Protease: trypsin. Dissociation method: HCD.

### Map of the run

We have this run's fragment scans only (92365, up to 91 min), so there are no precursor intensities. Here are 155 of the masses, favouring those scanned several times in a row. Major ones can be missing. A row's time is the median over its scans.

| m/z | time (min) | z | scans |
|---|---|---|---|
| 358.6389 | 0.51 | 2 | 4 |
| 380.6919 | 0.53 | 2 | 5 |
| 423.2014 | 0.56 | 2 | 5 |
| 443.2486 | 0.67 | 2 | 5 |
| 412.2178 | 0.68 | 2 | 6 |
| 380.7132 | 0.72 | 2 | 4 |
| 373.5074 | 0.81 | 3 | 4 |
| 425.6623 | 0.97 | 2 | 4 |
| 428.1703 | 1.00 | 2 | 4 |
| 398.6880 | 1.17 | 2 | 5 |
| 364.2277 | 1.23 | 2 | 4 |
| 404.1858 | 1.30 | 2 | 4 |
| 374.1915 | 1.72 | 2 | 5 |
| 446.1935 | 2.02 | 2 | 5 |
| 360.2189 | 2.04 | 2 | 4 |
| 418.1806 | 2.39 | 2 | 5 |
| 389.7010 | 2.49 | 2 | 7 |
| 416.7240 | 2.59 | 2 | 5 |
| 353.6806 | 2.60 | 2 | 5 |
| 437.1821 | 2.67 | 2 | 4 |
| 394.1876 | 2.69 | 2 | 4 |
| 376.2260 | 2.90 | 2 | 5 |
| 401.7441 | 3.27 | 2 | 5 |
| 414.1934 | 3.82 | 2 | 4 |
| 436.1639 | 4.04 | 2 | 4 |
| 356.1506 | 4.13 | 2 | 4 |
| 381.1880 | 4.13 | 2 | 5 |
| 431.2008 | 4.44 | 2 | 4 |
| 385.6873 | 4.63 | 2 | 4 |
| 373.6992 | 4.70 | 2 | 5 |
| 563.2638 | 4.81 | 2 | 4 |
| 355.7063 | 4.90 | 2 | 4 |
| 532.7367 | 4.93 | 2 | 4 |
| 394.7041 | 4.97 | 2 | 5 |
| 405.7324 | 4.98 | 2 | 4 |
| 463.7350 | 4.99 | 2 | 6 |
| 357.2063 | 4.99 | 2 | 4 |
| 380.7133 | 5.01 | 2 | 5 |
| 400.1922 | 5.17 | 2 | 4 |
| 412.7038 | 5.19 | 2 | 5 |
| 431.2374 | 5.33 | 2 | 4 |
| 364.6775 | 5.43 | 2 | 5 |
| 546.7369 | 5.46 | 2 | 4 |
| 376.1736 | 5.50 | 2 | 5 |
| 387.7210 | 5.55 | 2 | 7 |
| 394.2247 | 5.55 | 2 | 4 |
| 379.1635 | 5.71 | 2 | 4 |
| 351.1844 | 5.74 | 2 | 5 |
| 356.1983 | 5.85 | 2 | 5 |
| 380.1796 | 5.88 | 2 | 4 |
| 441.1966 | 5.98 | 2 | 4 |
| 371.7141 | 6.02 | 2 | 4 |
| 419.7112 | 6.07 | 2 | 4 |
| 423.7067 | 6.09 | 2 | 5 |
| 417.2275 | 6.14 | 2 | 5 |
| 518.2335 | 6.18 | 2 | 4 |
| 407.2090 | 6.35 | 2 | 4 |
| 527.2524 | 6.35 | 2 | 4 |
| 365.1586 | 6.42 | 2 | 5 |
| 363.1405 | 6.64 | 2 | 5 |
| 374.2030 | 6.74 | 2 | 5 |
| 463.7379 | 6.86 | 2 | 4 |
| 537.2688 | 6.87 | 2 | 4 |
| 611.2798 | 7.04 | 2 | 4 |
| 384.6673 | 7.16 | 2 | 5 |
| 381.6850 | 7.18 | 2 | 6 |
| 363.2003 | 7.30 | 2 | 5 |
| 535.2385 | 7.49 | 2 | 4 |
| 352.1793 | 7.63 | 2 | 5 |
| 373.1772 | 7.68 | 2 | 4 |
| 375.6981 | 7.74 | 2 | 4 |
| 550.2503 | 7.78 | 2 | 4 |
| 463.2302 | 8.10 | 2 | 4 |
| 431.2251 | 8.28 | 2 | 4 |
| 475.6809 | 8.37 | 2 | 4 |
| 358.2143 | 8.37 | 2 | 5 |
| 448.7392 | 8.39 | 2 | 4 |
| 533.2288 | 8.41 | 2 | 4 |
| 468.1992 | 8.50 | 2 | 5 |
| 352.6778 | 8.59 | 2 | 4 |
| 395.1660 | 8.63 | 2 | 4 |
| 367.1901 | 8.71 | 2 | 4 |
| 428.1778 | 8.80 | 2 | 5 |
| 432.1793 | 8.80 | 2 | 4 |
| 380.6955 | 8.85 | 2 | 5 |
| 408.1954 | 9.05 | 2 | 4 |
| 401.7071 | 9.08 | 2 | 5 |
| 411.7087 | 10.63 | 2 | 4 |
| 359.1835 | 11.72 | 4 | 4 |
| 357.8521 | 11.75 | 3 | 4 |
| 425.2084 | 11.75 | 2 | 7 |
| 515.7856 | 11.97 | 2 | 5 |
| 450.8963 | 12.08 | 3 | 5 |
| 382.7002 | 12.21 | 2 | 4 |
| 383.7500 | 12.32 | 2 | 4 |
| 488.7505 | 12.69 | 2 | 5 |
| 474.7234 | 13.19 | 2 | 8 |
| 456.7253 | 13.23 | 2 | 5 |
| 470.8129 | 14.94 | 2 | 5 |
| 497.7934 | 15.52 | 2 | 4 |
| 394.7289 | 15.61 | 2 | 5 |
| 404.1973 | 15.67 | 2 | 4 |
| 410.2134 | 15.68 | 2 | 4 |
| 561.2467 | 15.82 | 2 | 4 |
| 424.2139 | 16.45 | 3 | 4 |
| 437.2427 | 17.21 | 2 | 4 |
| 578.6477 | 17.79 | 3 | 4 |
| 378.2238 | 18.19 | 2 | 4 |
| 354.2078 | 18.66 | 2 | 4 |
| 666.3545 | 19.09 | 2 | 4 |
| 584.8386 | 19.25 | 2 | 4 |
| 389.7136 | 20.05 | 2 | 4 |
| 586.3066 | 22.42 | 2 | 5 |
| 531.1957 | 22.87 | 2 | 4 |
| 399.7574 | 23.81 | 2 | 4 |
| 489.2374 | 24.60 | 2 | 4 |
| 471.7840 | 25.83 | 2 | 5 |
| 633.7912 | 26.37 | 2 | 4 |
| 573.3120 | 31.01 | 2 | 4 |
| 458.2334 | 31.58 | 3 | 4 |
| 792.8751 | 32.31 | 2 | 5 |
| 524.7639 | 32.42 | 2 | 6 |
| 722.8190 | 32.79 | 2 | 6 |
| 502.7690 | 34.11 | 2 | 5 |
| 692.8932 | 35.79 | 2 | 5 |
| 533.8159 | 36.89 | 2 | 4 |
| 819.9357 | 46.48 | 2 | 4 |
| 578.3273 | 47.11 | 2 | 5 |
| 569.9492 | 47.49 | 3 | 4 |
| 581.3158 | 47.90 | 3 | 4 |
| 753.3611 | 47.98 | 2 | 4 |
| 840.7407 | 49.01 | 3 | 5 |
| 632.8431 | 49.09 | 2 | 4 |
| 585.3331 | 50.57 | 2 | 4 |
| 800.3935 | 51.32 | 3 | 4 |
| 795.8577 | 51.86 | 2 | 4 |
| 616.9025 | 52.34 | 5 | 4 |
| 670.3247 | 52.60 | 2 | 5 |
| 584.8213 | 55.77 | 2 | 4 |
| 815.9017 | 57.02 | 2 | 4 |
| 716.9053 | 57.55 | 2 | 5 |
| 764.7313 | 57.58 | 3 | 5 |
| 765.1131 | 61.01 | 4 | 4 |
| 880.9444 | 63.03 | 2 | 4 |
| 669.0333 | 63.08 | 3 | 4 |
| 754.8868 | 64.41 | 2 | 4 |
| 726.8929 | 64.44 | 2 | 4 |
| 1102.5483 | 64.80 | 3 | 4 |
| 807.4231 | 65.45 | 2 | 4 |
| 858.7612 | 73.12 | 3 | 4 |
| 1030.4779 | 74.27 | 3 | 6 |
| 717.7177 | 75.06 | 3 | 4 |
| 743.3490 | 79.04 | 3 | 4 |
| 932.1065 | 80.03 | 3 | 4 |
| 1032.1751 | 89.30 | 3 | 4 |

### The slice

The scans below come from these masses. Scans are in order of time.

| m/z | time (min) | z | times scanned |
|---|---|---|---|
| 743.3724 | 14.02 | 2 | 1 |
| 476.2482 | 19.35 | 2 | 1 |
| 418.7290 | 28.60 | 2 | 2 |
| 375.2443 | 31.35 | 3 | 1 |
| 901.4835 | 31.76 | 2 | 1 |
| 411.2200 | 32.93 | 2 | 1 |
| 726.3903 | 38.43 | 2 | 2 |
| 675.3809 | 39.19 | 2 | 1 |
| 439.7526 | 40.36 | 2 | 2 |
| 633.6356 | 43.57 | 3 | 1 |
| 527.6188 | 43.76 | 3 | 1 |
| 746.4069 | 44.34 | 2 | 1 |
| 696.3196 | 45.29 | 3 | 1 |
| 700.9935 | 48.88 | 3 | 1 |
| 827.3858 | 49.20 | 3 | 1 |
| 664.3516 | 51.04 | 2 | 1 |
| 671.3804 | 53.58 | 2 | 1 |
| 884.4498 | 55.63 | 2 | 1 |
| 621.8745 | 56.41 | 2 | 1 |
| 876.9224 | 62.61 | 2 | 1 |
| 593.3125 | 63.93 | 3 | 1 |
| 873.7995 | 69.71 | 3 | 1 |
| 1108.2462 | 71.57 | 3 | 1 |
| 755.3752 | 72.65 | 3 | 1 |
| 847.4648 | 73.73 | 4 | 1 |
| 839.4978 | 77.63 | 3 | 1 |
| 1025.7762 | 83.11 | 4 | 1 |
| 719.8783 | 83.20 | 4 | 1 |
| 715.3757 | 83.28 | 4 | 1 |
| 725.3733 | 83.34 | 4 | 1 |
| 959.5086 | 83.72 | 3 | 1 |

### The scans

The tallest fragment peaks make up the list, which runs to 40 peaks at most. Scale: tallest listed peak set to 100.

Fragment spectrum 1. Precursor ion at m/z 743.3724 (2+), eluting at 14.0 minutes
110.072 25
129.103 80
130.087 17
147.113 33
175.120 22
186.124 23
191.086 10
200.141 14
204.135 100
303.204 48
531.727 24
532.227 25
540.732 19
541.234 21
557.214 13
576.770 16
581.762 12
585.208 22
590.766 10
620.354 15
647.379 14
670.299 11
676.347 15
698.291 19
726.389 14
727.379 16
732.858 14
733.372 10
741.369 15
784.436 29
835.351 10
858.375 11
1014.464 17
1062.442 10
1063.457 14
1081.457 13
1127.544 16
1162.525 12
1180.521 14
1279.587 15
Best hit: KYEDQTTPPPGPR 0.60; alternatively none of these 0.40
Peaks accounted for:
  175.120 y1
  620.354 y6

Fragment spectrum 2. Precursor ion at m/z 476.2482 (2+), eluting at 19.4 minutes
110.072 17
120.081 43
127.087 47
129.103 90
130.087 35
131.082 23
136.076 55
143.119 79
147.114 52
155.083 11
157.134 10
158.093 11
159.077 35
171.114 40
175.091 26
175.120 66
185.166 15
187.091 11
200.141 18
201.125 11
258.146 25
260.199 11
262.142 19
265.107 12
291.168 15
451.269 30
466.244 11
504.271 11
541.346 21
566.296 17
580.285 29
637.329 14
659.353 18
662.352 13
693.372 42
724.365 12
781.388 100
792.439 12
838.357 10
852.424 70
Best hit: VAGSADLYR 0.99
Peaks accounted for:
  131.082 int. SA-CO
  136.076 immonium Y
  143.119 a2
  158.093 y1-NH3
  159.077 int. SA
  171.114 b2
  175.120 y1
  200.141 a3
  451.269 y3
  566.296 y4
  637.329 y5
  724.365 y6
  781.388 y7
  852.424 y8

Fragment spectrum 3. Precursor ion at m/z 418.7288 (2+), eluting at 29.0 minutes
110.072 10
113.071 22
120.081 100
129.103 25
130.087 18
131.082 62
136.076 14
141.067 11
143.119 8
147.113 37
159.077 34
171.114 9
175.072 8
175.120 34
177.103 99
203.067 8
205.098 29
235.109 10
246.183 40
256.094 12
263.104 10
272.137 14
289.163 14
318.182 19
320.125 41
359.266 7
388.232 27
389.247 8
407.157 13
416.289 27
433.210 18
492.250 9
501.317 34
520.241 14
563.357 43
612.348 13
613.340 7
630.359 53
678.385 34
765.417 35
Best hit: ASDFGLVK 0.99
Peaks accounted for:
  120.081 immonium F
  129.103 y1-H2O
  130.087 y1-NH3
  131.082 a2
  141.067 b2-H2O
  143.119 int. GL-CO
  147.113 y1
  159.077 b2
  171.114 int. GL
  175.072 int. SD-CO
  177.103 int. FG-CO
  203.067 int. SD
  205.098 int. FG
  235.109 int. DF-CO
  246.183 y2
  256.094 b3-H2O
  263.104 int. DF
  318.182 int. FGL
  320.125 int. DFG
  359.266 y3
  407.157 int. SDFG
  416.289 y4
  433.210 int. DFGL
  563.357 y5
  678.385 y6
  765.417 y7

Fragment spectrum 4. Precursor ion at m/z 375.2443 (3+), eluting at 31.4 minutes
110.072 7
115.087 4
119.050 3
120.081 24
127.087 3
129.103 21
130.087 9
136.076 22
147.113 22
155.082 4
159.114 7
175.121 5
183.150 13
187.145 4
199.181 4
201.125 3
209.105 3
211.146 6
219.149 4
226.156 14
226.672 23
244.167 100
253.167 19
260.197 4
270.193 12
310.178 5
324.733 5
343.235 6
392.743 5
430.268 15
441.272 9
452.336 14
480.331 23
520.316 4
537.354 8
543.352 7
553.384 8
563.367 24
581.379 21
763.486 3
Best hit: LRPLTLSVPK 0.99
Peaks accounted for:
  127.087 b2-NH3 2+
  129.103 y1-H2O
  130.087 y1-NH3
  147.113 y1
  175.121 b3-H2O 2+
  183.150 int. PL-CO
  201.125 int. LS
  211.146 int. PL
  226.156 y2-H2O
  244.167 y2
  253.167 b2-NH3
  270.193 b2
  343.235 y3
  430.268 y4
  452.336 a4
  480.331 b4
  543.352 y5
  553.384 a5
  563.367 b5-H2O
  581.379 b5
  763.486 b7-H2O

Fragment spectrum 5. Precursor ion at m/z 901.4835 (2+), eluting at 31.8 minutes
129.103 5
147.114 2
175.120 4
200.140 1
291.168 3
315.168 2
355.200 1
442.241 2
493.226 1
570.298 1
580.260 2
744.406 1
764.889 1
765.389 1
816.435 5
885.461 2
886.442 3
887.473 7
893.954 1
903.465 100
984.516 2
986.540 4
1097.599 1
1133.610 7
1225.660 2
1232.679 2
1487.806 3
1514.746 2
Best hit: AKDPGTVFVAGATGQAGVR 0.99
Peaks accounted for:
  175.120 y1
  200.140 b2
  315.168 b3
  355.200 int. PGTV
  744.406 y16 2+
  764.889 b17 2+
  765.389 b17 2+ iso1
  816.435 b8
  887.473 y10
  986.540 b10
  1133.610 y12
  1232.679 y13
  1487.806 y16

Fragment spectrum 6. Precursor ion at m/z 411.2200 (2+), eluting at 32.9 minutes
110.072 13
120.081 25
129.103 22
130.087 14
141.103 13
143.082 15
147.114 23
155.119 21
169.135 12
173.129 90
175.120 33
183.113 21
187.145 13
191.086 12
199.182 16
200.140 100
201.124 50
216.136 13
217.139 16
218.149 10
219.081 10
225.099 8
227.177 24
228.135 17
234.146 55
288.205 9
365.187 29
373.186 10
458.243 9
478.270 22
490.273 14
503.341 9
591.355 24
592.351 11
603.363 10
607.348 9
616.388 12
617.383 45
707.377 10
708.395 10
Best hit: SMLFAPR 0.45; alternatively none of these 0.55
Peaks accounted for:
  120.081 immonium F
  175.120 y1
  191.086 a2
  219.081 b2
  490.273 y4
  603.363 y5

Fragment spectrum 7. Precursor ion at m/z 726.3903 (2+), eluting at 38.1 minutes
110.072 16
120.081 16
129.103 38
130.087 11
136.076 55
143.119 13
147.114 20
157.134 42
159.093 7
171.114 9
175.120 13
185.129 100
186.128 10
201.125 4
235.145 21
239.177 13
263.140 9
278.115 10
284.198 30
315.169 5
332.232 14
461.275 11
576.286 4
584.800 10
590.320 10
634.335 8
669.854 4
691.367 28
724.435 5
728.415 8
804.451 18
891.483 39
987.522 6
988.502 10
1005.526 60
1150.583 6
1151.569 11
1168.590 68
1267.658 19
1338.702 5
Best hit: LAVYNSLTEEGKK 0.99
Peaks accounted for:
  129.103 y1-H2O
  130.087 y1-NH3
  136.076 immonium Y
  143.119 int. AV-CO
  147.114 y1
  157.134 a2
  171.114 int. AV
  185.129 b2
  201.125 int. SL
  235.145 int. VY-CO
  263.140 int. VY
  278.115 int. YN
  284.198 b3
  315.169 int. NSL
  332.232 y3
  461.275 y4
  576.286 y10-NH3 2+
  584.800 y10 2+
  590.320 y5
  634.335 y11 2+
  669.854 y12 2+
  691.367 y6
  804.451 y7
  891.483 y8
  987.522 y9-H2O
  988.502 y9-NH3
  1005.526 y9
  1150.583 y10-H2O
  1151.569 y10-NH3
  1168.590 y10
  1267.658 y11
  1338.702 y12

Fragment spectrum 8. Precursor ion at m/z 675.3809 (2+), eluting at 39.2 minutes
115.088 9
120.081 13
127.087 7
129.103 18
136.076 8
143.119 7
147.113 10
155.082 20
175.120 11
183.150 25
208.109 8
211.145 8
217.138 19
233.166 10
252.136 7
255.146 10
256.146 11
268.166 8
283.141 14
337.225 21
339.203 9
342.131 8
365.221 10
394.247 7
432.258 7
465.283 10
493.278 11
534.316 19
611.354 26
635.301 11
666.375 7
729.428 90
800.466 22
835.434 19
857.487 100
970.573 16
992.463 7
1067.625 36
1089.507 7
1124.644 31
Best hit: AGPGPIGAPSIGVTR 0.99
Peaks accounted for:
  127.087 int. GP-CO
  155.082 int. GP
  175.120 y1
  183.150 int. PI-CO
  208.109 b3-H2O
  211.145 int. PI
  252.136 int. PGP
  255.146 a4
  268.166 int. GPI
  283.141 b4
  339.203 int. PIGA
  365.221 y7 2+
  432.258 y4
  465.283 a6
  493.278 b6
  534.316 y11 2+
  611.354 y13 2+
  666.375 parent-H2O 2+
  729.428 y7
  800.466 y8
  857.487 y9
  970.573 y10
  1067.625 y11
  1124.644 y12

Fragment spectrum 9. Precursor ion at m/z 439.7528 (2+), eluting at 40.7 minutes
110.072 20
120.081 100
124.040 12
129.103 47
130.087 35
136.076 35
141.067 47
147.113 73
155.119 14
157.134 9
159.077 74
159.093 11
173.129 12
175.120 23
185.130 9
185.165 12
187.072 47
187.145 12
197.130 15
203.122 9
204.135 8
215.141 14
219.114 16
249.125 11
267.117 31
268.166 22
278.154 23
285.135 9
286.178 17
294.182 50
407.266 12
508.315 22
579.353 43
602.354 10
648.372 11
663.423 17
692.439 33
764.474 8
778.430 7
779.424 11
Best hit: GELATLFK 0.95
Peaks accounted for:
  120.081 immonium F
  129.103 y1-H2O
  130.087 y1-NH3
  147.113 y1
  157.134 int. LA-CO
  159.077 a2
  185.130 int. LA
  187.072 b2
  187.145 int. TL-CO
  197.130 int. TL-H2O
  215.141 int. TL
  268.166 int. LAT-H2O
  286.178 int. LAT
  294.182 y2
  407.266 y3
  508.315 y4
  579.353 y5
  692.439 y6

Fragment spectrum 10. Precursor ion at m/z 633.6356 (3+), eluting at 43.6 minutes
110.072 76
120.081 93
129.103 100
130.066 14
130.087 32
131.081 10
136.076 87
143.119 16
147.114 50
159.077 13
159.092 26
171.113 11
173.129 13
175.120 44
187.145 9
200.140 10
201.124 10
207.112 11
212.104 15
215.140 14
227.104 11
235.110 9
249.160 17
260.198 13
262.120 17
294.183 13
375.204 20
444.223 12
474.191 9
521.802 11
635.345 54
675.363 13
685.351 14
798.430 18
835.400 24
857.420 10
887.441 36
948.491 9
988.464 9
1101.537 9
Best hit: ASAEYIYDVPDGWKER 0.90
Peaks accounted for:
  131.081 a2
  136.076 immonium Y
  159.077 b2
  159.092 immonium W
  175.120 y1
  212.104 b3-H2O
  444.223 y7 2+
  675.363 y5
  835.400 y13 2+
  887.441 y7
  1101.537 y9

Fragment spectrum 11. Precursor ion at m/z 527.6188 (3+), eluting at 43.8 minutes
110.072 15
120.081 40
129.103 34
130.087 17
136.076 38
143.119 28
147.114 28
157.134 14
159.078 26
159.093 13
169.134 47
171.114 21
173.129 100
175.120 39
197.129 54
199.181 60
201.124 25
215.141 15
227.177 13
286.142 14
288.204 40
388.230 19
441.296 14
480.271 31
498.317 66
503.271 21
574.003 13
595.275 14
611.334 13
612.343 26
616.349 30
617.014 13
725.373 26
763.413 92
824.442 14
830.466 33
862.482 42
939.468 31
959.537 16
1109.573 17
Best hit: SLSALGIDVNAHDIR 0.99
Peaks accounted for:
  110.072 immonium H
  173.129 a2
  175.120 y1
  201.124 b2
  286.142 int. GID
  288.204 y2
  611.334 y5
  725.373 y6
  824.442 y7
  939.468 y8
  1109.573 y10

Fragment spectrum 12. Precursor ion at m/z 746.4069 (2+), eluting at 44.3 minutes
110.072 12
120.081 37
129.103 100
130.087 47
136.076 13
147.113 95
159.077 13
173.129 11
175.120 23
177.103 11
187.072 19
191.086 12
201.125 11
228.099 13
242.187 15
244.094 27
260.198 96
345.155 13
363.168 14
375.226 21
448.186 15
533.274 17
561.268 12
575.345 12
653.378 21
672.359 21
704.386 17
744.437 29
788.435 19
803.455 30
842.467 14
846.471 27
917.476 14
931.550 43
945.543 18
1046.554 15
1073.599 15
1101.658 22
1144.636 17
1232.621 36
Best hit: ADGFGIKVETVDLK 0.99
Peaks accounted for:
  120.081 immonium F
  129.103 y1-H2O
  130.087 y1-NH3
  147.113 y1
  159.077 a2
  173.129 int. TV-CO
  187.072 b2
  201.125 int. TV
  242.187 y2-H2O
  244.094 b3
  260.198 y2
  375.226 y3
  448.186 b5
  533.274 a6
  561.268 b6
  575.345 y5
  653.378 y12 2+
  704.386 y6
  788.435 b8
  803.455 y7
  917.476 b9
  931.550 y8
  1101.658 y10
  1232.621 b12
Probably mixed in: ASSVAQVVTTLQER (2+, m/z 744.91): y1 175.120, y7 846.471, y8 945.543, y9 1073.599, y10 1144.636

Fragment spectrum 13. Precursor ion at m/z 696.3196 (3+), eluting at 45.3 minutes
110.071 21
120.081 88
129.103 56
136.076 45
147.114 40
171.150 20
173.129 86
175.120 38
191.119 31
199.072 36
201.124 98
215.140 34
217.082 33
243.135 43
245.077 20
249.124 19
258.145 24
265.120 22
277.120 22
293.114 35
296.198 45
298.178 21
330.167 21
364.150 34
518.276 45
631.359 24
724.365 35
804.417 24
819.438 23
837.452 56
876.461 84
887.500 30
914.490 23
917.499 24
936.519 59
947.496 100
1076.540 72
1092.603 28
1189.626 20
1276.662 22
Best hit: EDSEEFEEGVVLEEYRK 0.90
Peaks accounted for:
  120.081 immonium F
  129.103 y1-H2O
  136.076 immonium Y
  147.114 y1
  217.082 a2
  245.077 b2
  724.365 y5
  819.438 y6-H2O
  837.452 y6
  936.519 y7
  1092.603 y9
Probably mixed in: ISIEAGSTLGWQK (2+, m/z 695.37): b2 201.124, y4 518.276, y5 631.359, y8 876.461, y9 947.496, y10 1076.540, y11 1189.626, y12 1276.662

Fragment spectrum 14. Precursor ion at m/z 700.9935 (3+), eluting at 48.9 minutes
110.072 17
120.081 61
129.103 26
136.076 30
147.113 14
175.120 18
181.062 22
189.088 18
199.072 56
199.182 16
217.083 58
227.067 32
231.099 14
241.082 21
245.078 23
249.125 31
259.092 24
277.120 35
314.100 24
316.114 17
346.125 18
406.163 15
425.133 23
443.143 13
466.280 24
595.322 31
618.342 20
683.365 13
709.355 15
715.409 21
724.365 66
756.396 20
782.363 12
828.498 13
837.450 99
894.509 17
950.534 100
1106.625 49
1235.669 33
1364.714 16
Best hit: unidentified

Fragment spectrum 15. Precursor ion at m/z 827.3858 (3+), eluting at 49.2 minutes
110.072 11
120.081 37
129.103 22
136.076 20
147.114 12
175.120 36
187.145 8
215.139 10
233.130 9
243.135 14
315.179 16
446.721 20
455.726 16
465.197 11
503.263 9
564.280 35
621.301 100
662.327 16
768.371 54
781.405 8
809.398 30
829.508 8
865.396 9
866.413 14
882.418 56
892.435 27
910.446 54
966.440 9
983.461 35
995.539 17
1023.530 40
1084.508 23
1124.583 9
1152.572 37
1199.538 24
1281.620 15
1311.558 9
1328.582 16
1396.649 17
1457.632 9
Best hit: no peptide assigned

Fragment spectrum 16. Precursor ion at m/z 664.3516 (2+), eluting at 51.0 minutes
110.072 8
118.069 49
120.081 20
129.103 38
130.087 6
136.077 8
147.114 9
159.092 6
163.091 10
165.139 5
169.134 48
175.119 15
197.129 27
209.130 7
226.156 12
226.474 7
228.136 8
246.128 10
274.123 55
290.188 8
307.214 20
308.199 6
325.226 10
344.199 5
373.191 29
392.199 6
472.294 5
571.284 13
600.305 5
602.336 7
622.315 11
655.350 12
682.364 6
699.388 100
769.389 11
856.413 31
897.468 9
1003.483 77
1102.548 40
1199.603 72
Best hit: KPVFSFWFNR 0.99
Peaks accounted for:
  120.081 immonium F
  159.092 immonium W
  169.134 int. PV-CO
  175.119 y1
  197.129 int. PV
  209.130 b2-NH3
  226.156 b2
  307.214 b3-H2O
  308.199 b3-NH3
  325.226 b3
  344.199 int. PVF
  472.294 b4
  600.305 y9 2+
  622.315 y4
  655.350 parent-H2O 2+
  856.413 y6
  1003.483 y7
  1102.548 y8
  1199.603 y9

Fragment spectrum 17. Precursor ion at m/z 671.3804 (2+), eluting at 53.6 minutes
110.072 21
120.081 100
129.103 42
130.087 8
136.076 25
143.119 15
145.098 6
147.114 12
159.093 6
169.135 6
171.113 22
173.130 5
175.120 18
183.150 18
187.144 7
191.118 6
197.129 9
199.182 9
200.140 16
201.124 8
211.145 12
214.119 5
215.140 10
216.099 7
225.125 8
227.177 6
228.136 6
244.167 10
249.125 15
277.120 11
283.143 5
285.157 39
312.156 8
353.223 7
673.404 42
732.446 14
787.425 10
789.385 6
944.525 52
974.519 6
Best hit: AVNIPDVVVYPR 0.90
Peaks accounted for:
  136.076 immonium Y
  143.119 a2
  171.113 b2
  175.120 y1
  285.157 b3
  312.156 int. PDV
  732.446 y6
  944.525 y8

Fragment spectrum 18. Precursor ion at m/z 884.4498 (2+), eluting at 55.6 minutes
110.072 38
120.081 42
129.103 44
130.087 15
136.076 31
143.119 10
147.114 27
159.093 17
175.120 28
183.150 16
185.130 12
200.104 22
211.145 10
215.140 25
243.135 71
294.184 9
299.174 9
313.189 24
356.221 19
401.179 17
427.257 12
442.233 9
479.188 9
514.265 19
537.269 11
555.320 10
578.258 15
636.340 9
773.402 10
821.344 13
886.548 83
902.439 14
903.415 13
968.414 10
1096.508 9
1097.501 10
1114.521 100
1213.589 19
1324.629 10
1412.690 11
Best hit: LEIAQVPDEHVNEFK 0.99
Peaks accounted for:
  110.072 immonium H
  120.081 immonium F
  129.103 y1-H2O
  130.087 y1-NH3
  147.114 y1
  185.130 int. IA
  200.104 int. AQ
  215.140 a2
  243.135 b2
  294.184 y2
  299.174 int. AQV
  313.189 int. IAQ
  356.221 b3
  427.257 b4
  442.233 int. EIAQ
  479.188 int. PDEH
  537.269 y4
  555.320 b5
  578.258 int. PDEHV
  636.340 y5
  773.402 y6
  902.439 y7
  1096.508 y9-H2O
  1097.501 y9-NH3
  1114.521 y9
  1213.589 y10
  1324.629 y11-NH3
  1412.690 y12

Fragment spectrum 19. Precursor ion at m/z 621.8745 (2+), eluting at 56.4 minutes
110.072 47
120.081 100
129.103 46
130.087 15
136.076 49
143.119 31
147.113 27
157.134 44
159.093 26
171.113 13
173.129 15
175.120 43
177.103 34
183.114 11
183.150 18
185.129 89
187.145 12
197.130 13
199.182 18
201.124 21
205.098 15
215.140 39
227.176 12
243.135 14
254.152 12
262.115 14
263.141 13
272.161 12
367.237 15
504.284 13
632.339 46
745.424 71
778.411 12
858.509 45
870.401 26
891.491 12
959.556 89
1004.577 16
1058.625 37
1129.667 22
Best hit: IAVTLLQEISR 0.99
Peaks accounted for:
  143.119 int. AV-CO
  157.134 a2
  171.113 int. AV
  173.129 int. VT-CO
  175.120 y1
  183.114 int. VT-H2O
  185.129 b2
  187.145 int. TL-CO
  197.130 int. TL-H2O
  199.182 int. LL-CO
  201.124 int. VT
  215.140 int. TL
  227.176 int. LL
  243.135 int. EI
  254.152 int. AVT-H2O
  272.161 int. AVT
  367.237 b4-H2O
  504.284 y4
  632.339 y5
  745.424 y6
  858.509 y7
  959.556 y8
  1058.625 y9
  1129.667 y10

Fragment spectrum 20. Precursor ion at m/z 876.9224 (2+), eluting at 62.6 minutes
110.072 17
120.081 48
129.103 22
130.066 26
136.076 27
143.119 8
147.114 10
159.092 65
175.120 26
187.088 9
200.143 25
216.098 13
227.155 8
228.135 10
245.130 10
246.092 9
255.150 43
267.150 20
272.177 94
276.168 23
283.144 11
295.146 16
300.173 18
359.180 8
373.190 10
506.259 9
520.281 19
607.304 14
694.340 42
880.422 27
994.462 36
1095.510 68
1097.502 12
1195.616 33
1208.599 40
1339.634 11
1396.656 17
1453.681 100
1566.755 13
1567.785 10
Best hit: WLGGMLTNWSTTETR 0.99
Peaks accounted for:
  159.092 immonium W
  175.120 y1
  216.098 int. TN
  228.135 int. LGG
  246.092 int. GGM
  272.177 a2
  276.168 y2
  300.173 b2
  506.259 y4
  607.304 y5
  694.340 y6
  880.422 y7
  994.462 y8
  1095.510 y9
  1208.599 y10
  1339.634 y11
  1396.656 y12
  1453.681 y13
  1566.755 y14

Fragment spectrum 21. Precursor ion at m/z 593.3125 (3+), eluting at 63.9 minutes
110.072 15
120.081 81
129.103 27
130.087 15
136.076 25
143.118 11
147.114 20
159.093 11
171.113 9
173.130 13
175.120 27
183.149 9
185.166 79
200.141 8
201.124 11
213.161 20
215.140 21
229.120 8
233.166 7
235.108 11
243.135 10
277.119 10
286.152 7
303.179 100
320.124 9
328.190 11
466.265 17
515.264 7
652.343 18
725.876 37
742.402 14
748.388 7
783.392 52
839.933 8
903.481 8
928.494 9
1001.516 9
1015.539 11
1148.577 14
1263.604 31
Best hit: VIDFGLSDFIRPDQR 0.99
Peaks accounted for:
  120.081 immonium F
  143.118 int. GL-CO
  171.113 int. GL
  173.130 int. LS-CO
  175.120 y1
  185.166 a2
  201.124 int. LS
  213.161 b2
  229.120 int. ID
  286.152 y2-NH3
  303.179 y2
  320.124 int. DFG
  328.190 b3
  466.265 y7 2+
  515.264 y4
  652.343 y11 2+
  725.876 y12 2+
  783.392 y13 2+
  839.933 y14 2+

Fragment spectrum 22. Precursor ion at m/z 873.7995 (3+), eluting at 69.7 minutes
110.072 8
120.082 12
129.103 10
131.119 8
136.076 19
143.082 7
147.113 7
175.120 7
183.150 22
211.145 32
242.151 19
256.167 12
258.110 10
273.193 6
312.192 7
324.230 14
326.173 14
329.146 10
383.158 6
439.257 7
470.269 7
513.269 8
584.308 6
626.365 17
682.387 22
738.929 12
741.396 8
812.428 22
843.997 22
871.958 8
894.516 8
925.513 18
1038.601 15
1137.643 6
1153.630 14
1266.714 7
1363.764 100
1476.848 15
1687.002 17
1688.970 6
Best hit: [Acetyl]-ATMTSELLRPVHAAQALDEAALLR 0.60; alternatively none of these 0.40
Peaks accounted for:
  110.072 immonium H
  175.120 y1
  1137.643 y21 2+
  1153.630 y11-NH3

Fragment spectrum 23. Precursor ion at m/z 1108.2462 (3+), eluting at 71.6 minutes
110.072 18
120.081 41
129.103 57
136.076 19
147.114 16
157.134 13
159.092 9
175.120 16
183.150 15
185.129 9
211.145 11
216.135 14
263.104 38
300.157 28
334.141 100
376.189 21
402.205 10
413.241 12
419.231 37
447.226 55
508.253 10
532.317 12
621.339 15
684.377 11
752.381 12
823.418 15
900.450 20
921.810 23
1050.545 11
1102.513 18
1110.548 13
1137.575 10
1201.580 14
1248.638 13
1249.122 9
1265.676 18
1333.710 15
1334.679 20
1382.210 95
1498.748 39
Best hit: FDAILPPGQGAIMAVGASKPTVVSDSEGFFSVK 0.90
Peaks accounted for:
  120.081 immonium F
  129.103 y1-H2O
  147.114 y1
  157.134 int. AI-CO
  183.150 int. LP-CO
  185.129 int. AI
  211.145 int. LP
  216.135 int. SK
  263.104 b2
  300.157 int. DAI
  334.141 b3
  413.241 int. DAIL
  419.231 a4
  447.226 b4
  508.253 int. PPGQGA
  684.377 y6
  900.450 y8
  1102.513 y10
  1201.580 y11
  1382.210 y28 2+
  1498.748 y14

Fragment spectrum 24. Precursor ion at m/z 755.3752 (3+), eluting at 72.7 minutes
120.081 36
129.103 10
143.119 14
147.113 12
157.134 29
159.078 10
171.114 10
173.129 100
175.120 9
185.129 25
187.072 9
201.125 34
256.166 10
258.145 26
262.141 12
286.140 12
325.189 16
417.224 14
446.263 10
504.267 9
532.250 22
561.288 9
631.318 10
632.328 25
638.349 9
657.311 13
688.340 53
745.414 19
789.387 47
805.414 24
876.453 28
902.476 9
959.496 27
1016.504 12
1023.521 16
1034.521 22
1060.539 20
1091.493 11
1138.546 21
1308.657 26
Best hit: EGFTPSTLEEITGLTGVDQNR 0.99
Peaks accounted for:
  120.081 immonium F
  159.078 a2
  175.120 y1
  187.072 b2
  286.140 int. TPS
  417.224 y3
  532.250 b5
  631.318 y5
  657.311 int. PSTLEE
  688.340 y6
  789.387 y7
  902.476 y8
  959.496 y9
  1060.539 y10
  1091.493 b10
Probably mixed in: TVGLDFAGMIEDIK (2+, m/z 754.89): y1 147.113, b2 201.125, b3 258.145, y4 504.267, y7 805.414, y8 876.453, y9 1023.521, y10 1138.546, y12 1308.657

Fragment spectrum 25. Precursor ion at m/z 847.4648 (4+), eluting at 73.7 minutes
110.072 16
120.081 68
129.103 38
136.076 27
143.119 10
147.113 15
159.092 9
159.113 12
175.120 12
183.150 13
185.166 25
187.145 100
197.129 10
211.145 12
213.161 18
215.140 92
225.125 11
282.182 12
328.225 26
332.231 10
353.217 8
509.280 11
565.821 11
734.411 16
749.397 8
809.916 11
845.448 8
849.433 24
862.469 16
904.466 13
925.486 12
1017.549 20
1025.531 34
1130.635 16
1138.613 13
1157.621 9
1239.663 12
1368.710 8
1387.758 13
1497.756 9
Best hit: TLLVSVPGLGNHISGAILFEETLYQSTVDGKK 0.90
Peaks accounted for:
  110.072 immonium H
  120.081 immonium F
  129.103 y1-H2O
  136.076 immonium Y
  147.113 y1
  185.166 int. LV-CO
  187.145 a2
  197.129 b2-H2O
  213.161 int. LV
  215.140 b2
  328.225 b3
  332.231 y3
  734.411 y7
  845.448 y8-NH3
  862.469 y8
  925.486 y26 3+
  1025.531 y9
  1138.613 y10
  1239.663 y11
  1368.710 y12
  1497.756 y13

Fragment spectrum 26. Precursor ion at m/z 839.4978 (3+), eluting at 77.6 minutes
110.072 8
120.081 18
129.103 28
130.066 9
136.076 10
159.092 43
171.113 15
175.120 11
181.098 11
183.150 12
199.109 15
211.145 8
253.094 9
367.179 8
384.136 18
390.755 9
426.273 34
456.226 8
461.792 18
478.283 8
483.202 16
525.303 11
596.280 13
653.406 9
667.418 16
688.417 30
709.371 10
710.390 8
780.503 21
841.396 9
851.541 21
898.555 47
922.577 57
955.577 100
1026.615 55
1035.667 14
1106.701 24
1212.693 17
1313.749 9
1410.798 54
Best hit: GLVKPTAIAAIAPTWAGPLPIVFGR 0.99
Peaks accounted for:
  120.081 immonium F
  159.092 immonium W
  171.113 b2
  175.120 y1
  181.098 int. PT-H2O
  183.150 int. PL-CO
  199.109 int. PT
  211.145 int. PL
  390.755 b8 2+
  426.273 b9 2+
  456.226 int. APTW
  461.792 b10 2+
  478.283 y4
  525.303 int. PTAIAA
  667.418 b7
  688.417 y6
  780.503 b8
  851.541 b9
  898.555 y8
  922.577 b10
  955.577 y9
  1026.615 y10
  1035.667 b11
  1106.701 b12
  1212.693 y11
  1313.749 y12
  1410.798 y13

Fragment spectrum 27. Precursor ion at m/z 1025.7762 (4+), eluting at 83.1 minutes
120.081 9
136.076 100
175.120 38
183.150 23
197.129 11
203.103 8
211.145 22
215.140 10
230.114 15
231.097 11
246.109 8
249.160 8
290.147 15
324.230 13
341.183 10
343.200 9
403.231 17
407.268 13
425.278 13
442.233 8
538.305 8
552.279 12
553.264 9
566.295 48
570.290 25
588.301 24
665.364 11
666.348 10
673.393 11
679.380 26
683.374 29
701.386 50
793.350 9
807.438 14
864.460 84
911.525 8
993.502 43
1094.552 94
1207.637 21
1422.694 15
Best hit: TGSITQIPILTMPNDDITHPTPDLTGYITEGQIYIDR 0.90
Peaks accounted for:
  136.076 immonium Y
  175.120 y1
  183.150 int. IP-CO
  197.129 int. IT-H2O
  203.103 int. TE-CO
  211.145 int. IP
  215.140 int. IT
  230.114 int. TQ
  231.097 int. TE
  246.109 b3
  290.147 y2
  324.230 int. IPI
  341.183 b4-H2O
  343.200 int. ITQ
  403.231 y3
  425.278 int. PILT
  442.233 b5-H2O
  566.295 y4
  570.290 b6-H2O
  588.301 b6
  673.393 a7
  679.380 y5
  683.374 b7-H2O
  701.386 b7
  807.438 y6
  864.460 y7
  911.525 b9
  993.502 y8
  1094.552 y9
  1207.637 y10
  1422.694 y25 2+

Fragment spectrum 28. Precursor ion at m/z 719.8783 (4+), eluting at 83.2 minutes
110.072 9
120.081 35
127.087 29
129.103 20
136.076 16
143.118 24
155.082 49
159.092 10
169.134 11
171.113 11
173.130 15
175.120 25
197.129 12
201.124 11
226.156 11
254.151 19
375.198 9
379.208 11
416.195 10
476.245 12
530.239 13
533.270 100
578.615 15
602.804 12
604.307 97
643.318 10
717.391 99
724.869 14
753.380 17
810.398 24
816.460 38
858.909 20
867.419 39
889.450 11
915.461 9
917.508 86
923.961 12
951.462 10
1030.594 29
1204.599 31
Best hit: GPVENLAAHLSDPFGNNLLTVIAGTAER 0.99
Peaks accounted for:
  110.072 immonium H
  120.081 immonium F
  127.087 a2
  155.082 b2
  169.134 int. PV-CO
  173.130 int. LS-CO
  175.120 y1
  197.129 int. PV
  201.124 int. LS
  226.156 a3
  254.151 b3
  375.198 y3
  416.195 int. PFGN
  476.245 y4
  530.239 int. PFGNN
  533.270 y5
  602.804 b12 2+
  604.307 y6
  643.318 int. PFGNNL
  717.391 y7
  724.869 b14 2+
  753.380 b15 2+
  810.398 b16 2+
  816.460 y8
  858.909 b17-NH3 2+
  867.419 b17 2+
  889.450 b9
  917.508 y9
  923.961 b18 2+
  1030.594 y10
  1204.599 b12

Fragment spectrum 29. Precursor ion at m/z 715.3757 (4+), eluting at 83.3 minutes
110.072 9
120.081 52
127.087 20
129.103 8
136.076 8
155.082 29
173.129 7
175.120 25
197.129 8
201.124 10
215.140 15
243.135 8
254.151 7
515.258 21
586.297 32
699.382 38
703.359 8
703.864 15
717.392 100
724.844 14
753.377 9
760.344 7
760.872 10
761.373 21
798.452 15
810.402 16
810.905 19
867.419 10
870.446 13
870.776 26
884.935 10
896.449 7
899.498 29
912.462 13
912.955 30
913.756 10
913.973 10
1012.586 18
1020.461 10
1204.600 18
Best hit: GPVENLAAHLSDPFGNNLLTVIAGT[Dehydrated]AER 0.25; alternatively GPVENLAAHLSDPFGNNLLTVIAGTAE[Dehydrated]R 0.10; alternatively none of these 0.65
Peaks accounted for (best match):
  110.072 immonium H
  120.081 immonium F
  127.087 a2
  155.082 b2
  173.129 int. LS-CO
  175.120 y1
  197.129 int. PV
  201.124 int. LS
  215.140 int. LT
  254.151 b3
  515.258 y5
  586.297 y6
  699.382 y7
  753.377 b15 2+
  798.452 y8
  810.402 b16 2+
  810.905 b16 2+ iso1
  867.419 b17 2+
  899.498 y9
  1012.586 y10
  1204.600 b12

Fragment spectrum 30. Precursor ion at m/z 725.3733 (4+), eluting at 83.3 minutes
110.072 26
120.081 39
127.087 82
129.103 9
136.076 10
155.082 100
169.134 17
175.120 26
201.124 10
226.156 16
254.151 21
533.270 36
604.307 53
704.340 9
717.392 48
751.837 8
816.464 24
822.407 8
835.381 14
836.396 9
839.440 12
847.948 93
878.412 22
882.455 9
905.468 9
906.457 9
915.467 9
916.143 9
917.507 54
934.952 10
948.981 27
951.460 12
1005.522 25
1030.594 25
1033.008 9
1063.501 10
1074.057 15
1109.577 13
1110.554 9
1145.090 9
Relative to scan 28, the neutral mass is about 21.98 Da heavier. The peaks in common include that scan's b3, y1, y5, y6, y7, y8, y9 and y10. Shifted by that mass, divided by the ion's charge: scan 28's b17 2+ to 878.412, b18 2+ to 934.952.
Best hit: GPVENLAAHLSDPFGNNLLTVIAGTAER and a sodium ion in place of a proton (+21.982 Da), position not fixed by the fragments 0.90
Peaks accounted for:
  110.072 immonium H
  120.081 immonium F
  127.087 a2
  155.082 b2
  175.120 y1
  201.124 int. LS
  226.156 a3
  254.151 b3
  533.270 y5
  604.307 y6
  717.392 y7
  816.464 y8
  839.440 y24 3+
  878.412 b17 2+
  882.455 y25 3+
  905.468 y17 2+
  915.467 y26 3+
  917.507 y9
  934.952 b18 2+
  948.981 y18 2+
  1005.522 y19 2+
  1030.594 y10
  1033.008 b20-H2O 2+
  1074.057 y20 2+
  1109.577 y21 2+
  1145.090 y22 2+

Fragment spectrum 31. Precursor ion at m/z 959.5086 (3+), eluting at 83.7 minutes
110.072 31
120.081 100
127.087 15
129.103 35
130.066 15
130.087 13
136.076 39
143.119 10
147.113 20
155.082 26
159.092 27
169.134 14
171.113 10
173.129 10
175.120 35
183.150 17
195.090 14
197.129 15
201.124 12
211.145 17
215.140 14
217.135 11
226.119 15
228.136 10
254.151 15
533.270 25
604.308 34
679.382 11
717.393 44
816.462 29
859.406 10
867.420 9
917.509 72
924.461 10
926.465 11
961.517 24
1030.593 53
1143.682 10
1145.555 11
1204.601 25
Same neutral mass as scan 28, in a different charge state. The peaks in common include that scan's b17 2+, y1, y5, y6, y7, y8, y9 and y10.
Best hit: GPVENLAAHLSDPFGNNLLTVIAGTAER 0.90
Peaks accounted for:
  110.072 immonium H
  120.081 immonium F
  127.087 a2
  155.082 b2
  169.134 int. PV-CO
  173.129 int. LS-CO
  175.120 y1
  197.129 int. PV
  201.124 int. LS
  215.140 int. LT
  228.136 int. NL
  254.151 b3
  533.270 y5
  604.308 y6
  717.393 y7
  816.462 y8
  867.420 b17 2+
  917.509 y9
  1030.593 y10
  1143.682 y11
  1204.601 b12

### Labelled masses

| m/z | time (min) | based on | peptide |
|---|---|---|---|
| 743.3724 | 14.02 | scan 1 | KYEDQTTPPPGPR (uncertain) |
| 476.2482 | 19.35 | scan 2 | VAGSADLYR |
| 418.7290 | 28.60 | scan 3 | ASDFGLVK |
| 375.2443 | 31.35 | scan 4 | LRPLTLSVPK |
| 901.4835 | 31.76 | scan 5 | AKDPGTVFVAGATGQAGVR |
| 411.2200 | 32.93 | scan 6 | SMLFAPR (only a guess) |
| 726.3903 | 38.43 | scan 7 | LAVYNSLTEEGKK |
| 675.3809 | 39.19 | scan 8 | AGPGPIGAPSIGVTR |
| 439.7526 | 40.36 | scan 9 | GELATLFK |
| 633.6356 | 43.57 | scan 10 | ASAEYIYDVPDGWKER |
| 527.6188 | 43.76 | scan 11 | SLSALGIDVNAHDIR |
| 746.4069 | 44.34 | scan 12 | ADGFGIKVETVDLK |
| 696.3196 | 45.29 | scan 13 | EDSEEFEEGVVLEEYRK |
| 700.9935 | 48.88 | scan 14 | not assigned |
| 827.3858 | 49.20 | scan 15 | not assigned |
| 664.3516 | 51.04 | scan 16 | KPVFSFWFNR |
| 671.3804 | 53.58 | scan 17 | AVNIPDVVVYPR |
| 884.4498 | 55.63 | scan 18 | LEIAQVPDEHVNEFK |
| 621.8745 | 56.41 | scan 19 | IAVTLLQEISR |
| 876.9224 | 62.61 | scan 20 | WLGGMLTNWSTTETR |
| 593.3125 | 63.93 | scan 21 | VIDFGLSDFIRPDQR |
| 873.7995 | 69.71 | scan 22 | [Acetyl]-ATMTSELLRPVHAAQALDEAALLR (uncertain) |
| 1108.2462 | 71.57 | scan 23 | FDAILPPGQGAIMAVGASKPTVVSDSEGFFSVK |
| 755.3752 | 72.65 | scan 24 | EGFTPSTLEEITGLTGVDQNR |
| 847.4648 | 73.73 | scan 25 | TLLVSVPGLGNHISGAILFEETLYQSTVDGKK |
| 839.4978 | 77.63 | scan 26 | GLVKPTAIAAIAPTWAGPLPIVFGR |
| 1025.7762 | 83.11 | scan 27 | TGSITQIPILTMPNDDITHPTPDLTGYITEGQIYIDR |
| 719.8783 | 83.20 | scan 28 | GPVENLAAHLSDPFGNNLLTVIAGTAER |
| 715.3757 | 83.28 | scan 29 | GPVENLAAHLSDPFGNNLLTVIAGT[Dehydrated]AER (only a guess) |
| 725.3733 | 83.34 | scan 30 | GPVENLAAHLSDPFGNNLLTVIAGTAER, carrying a sodium ion in place of a proton (+21.982 Da) at an undetermined site |
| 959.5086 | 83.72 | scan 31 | GPVENLAAHLSDPFGNNLLTVIAGTAER |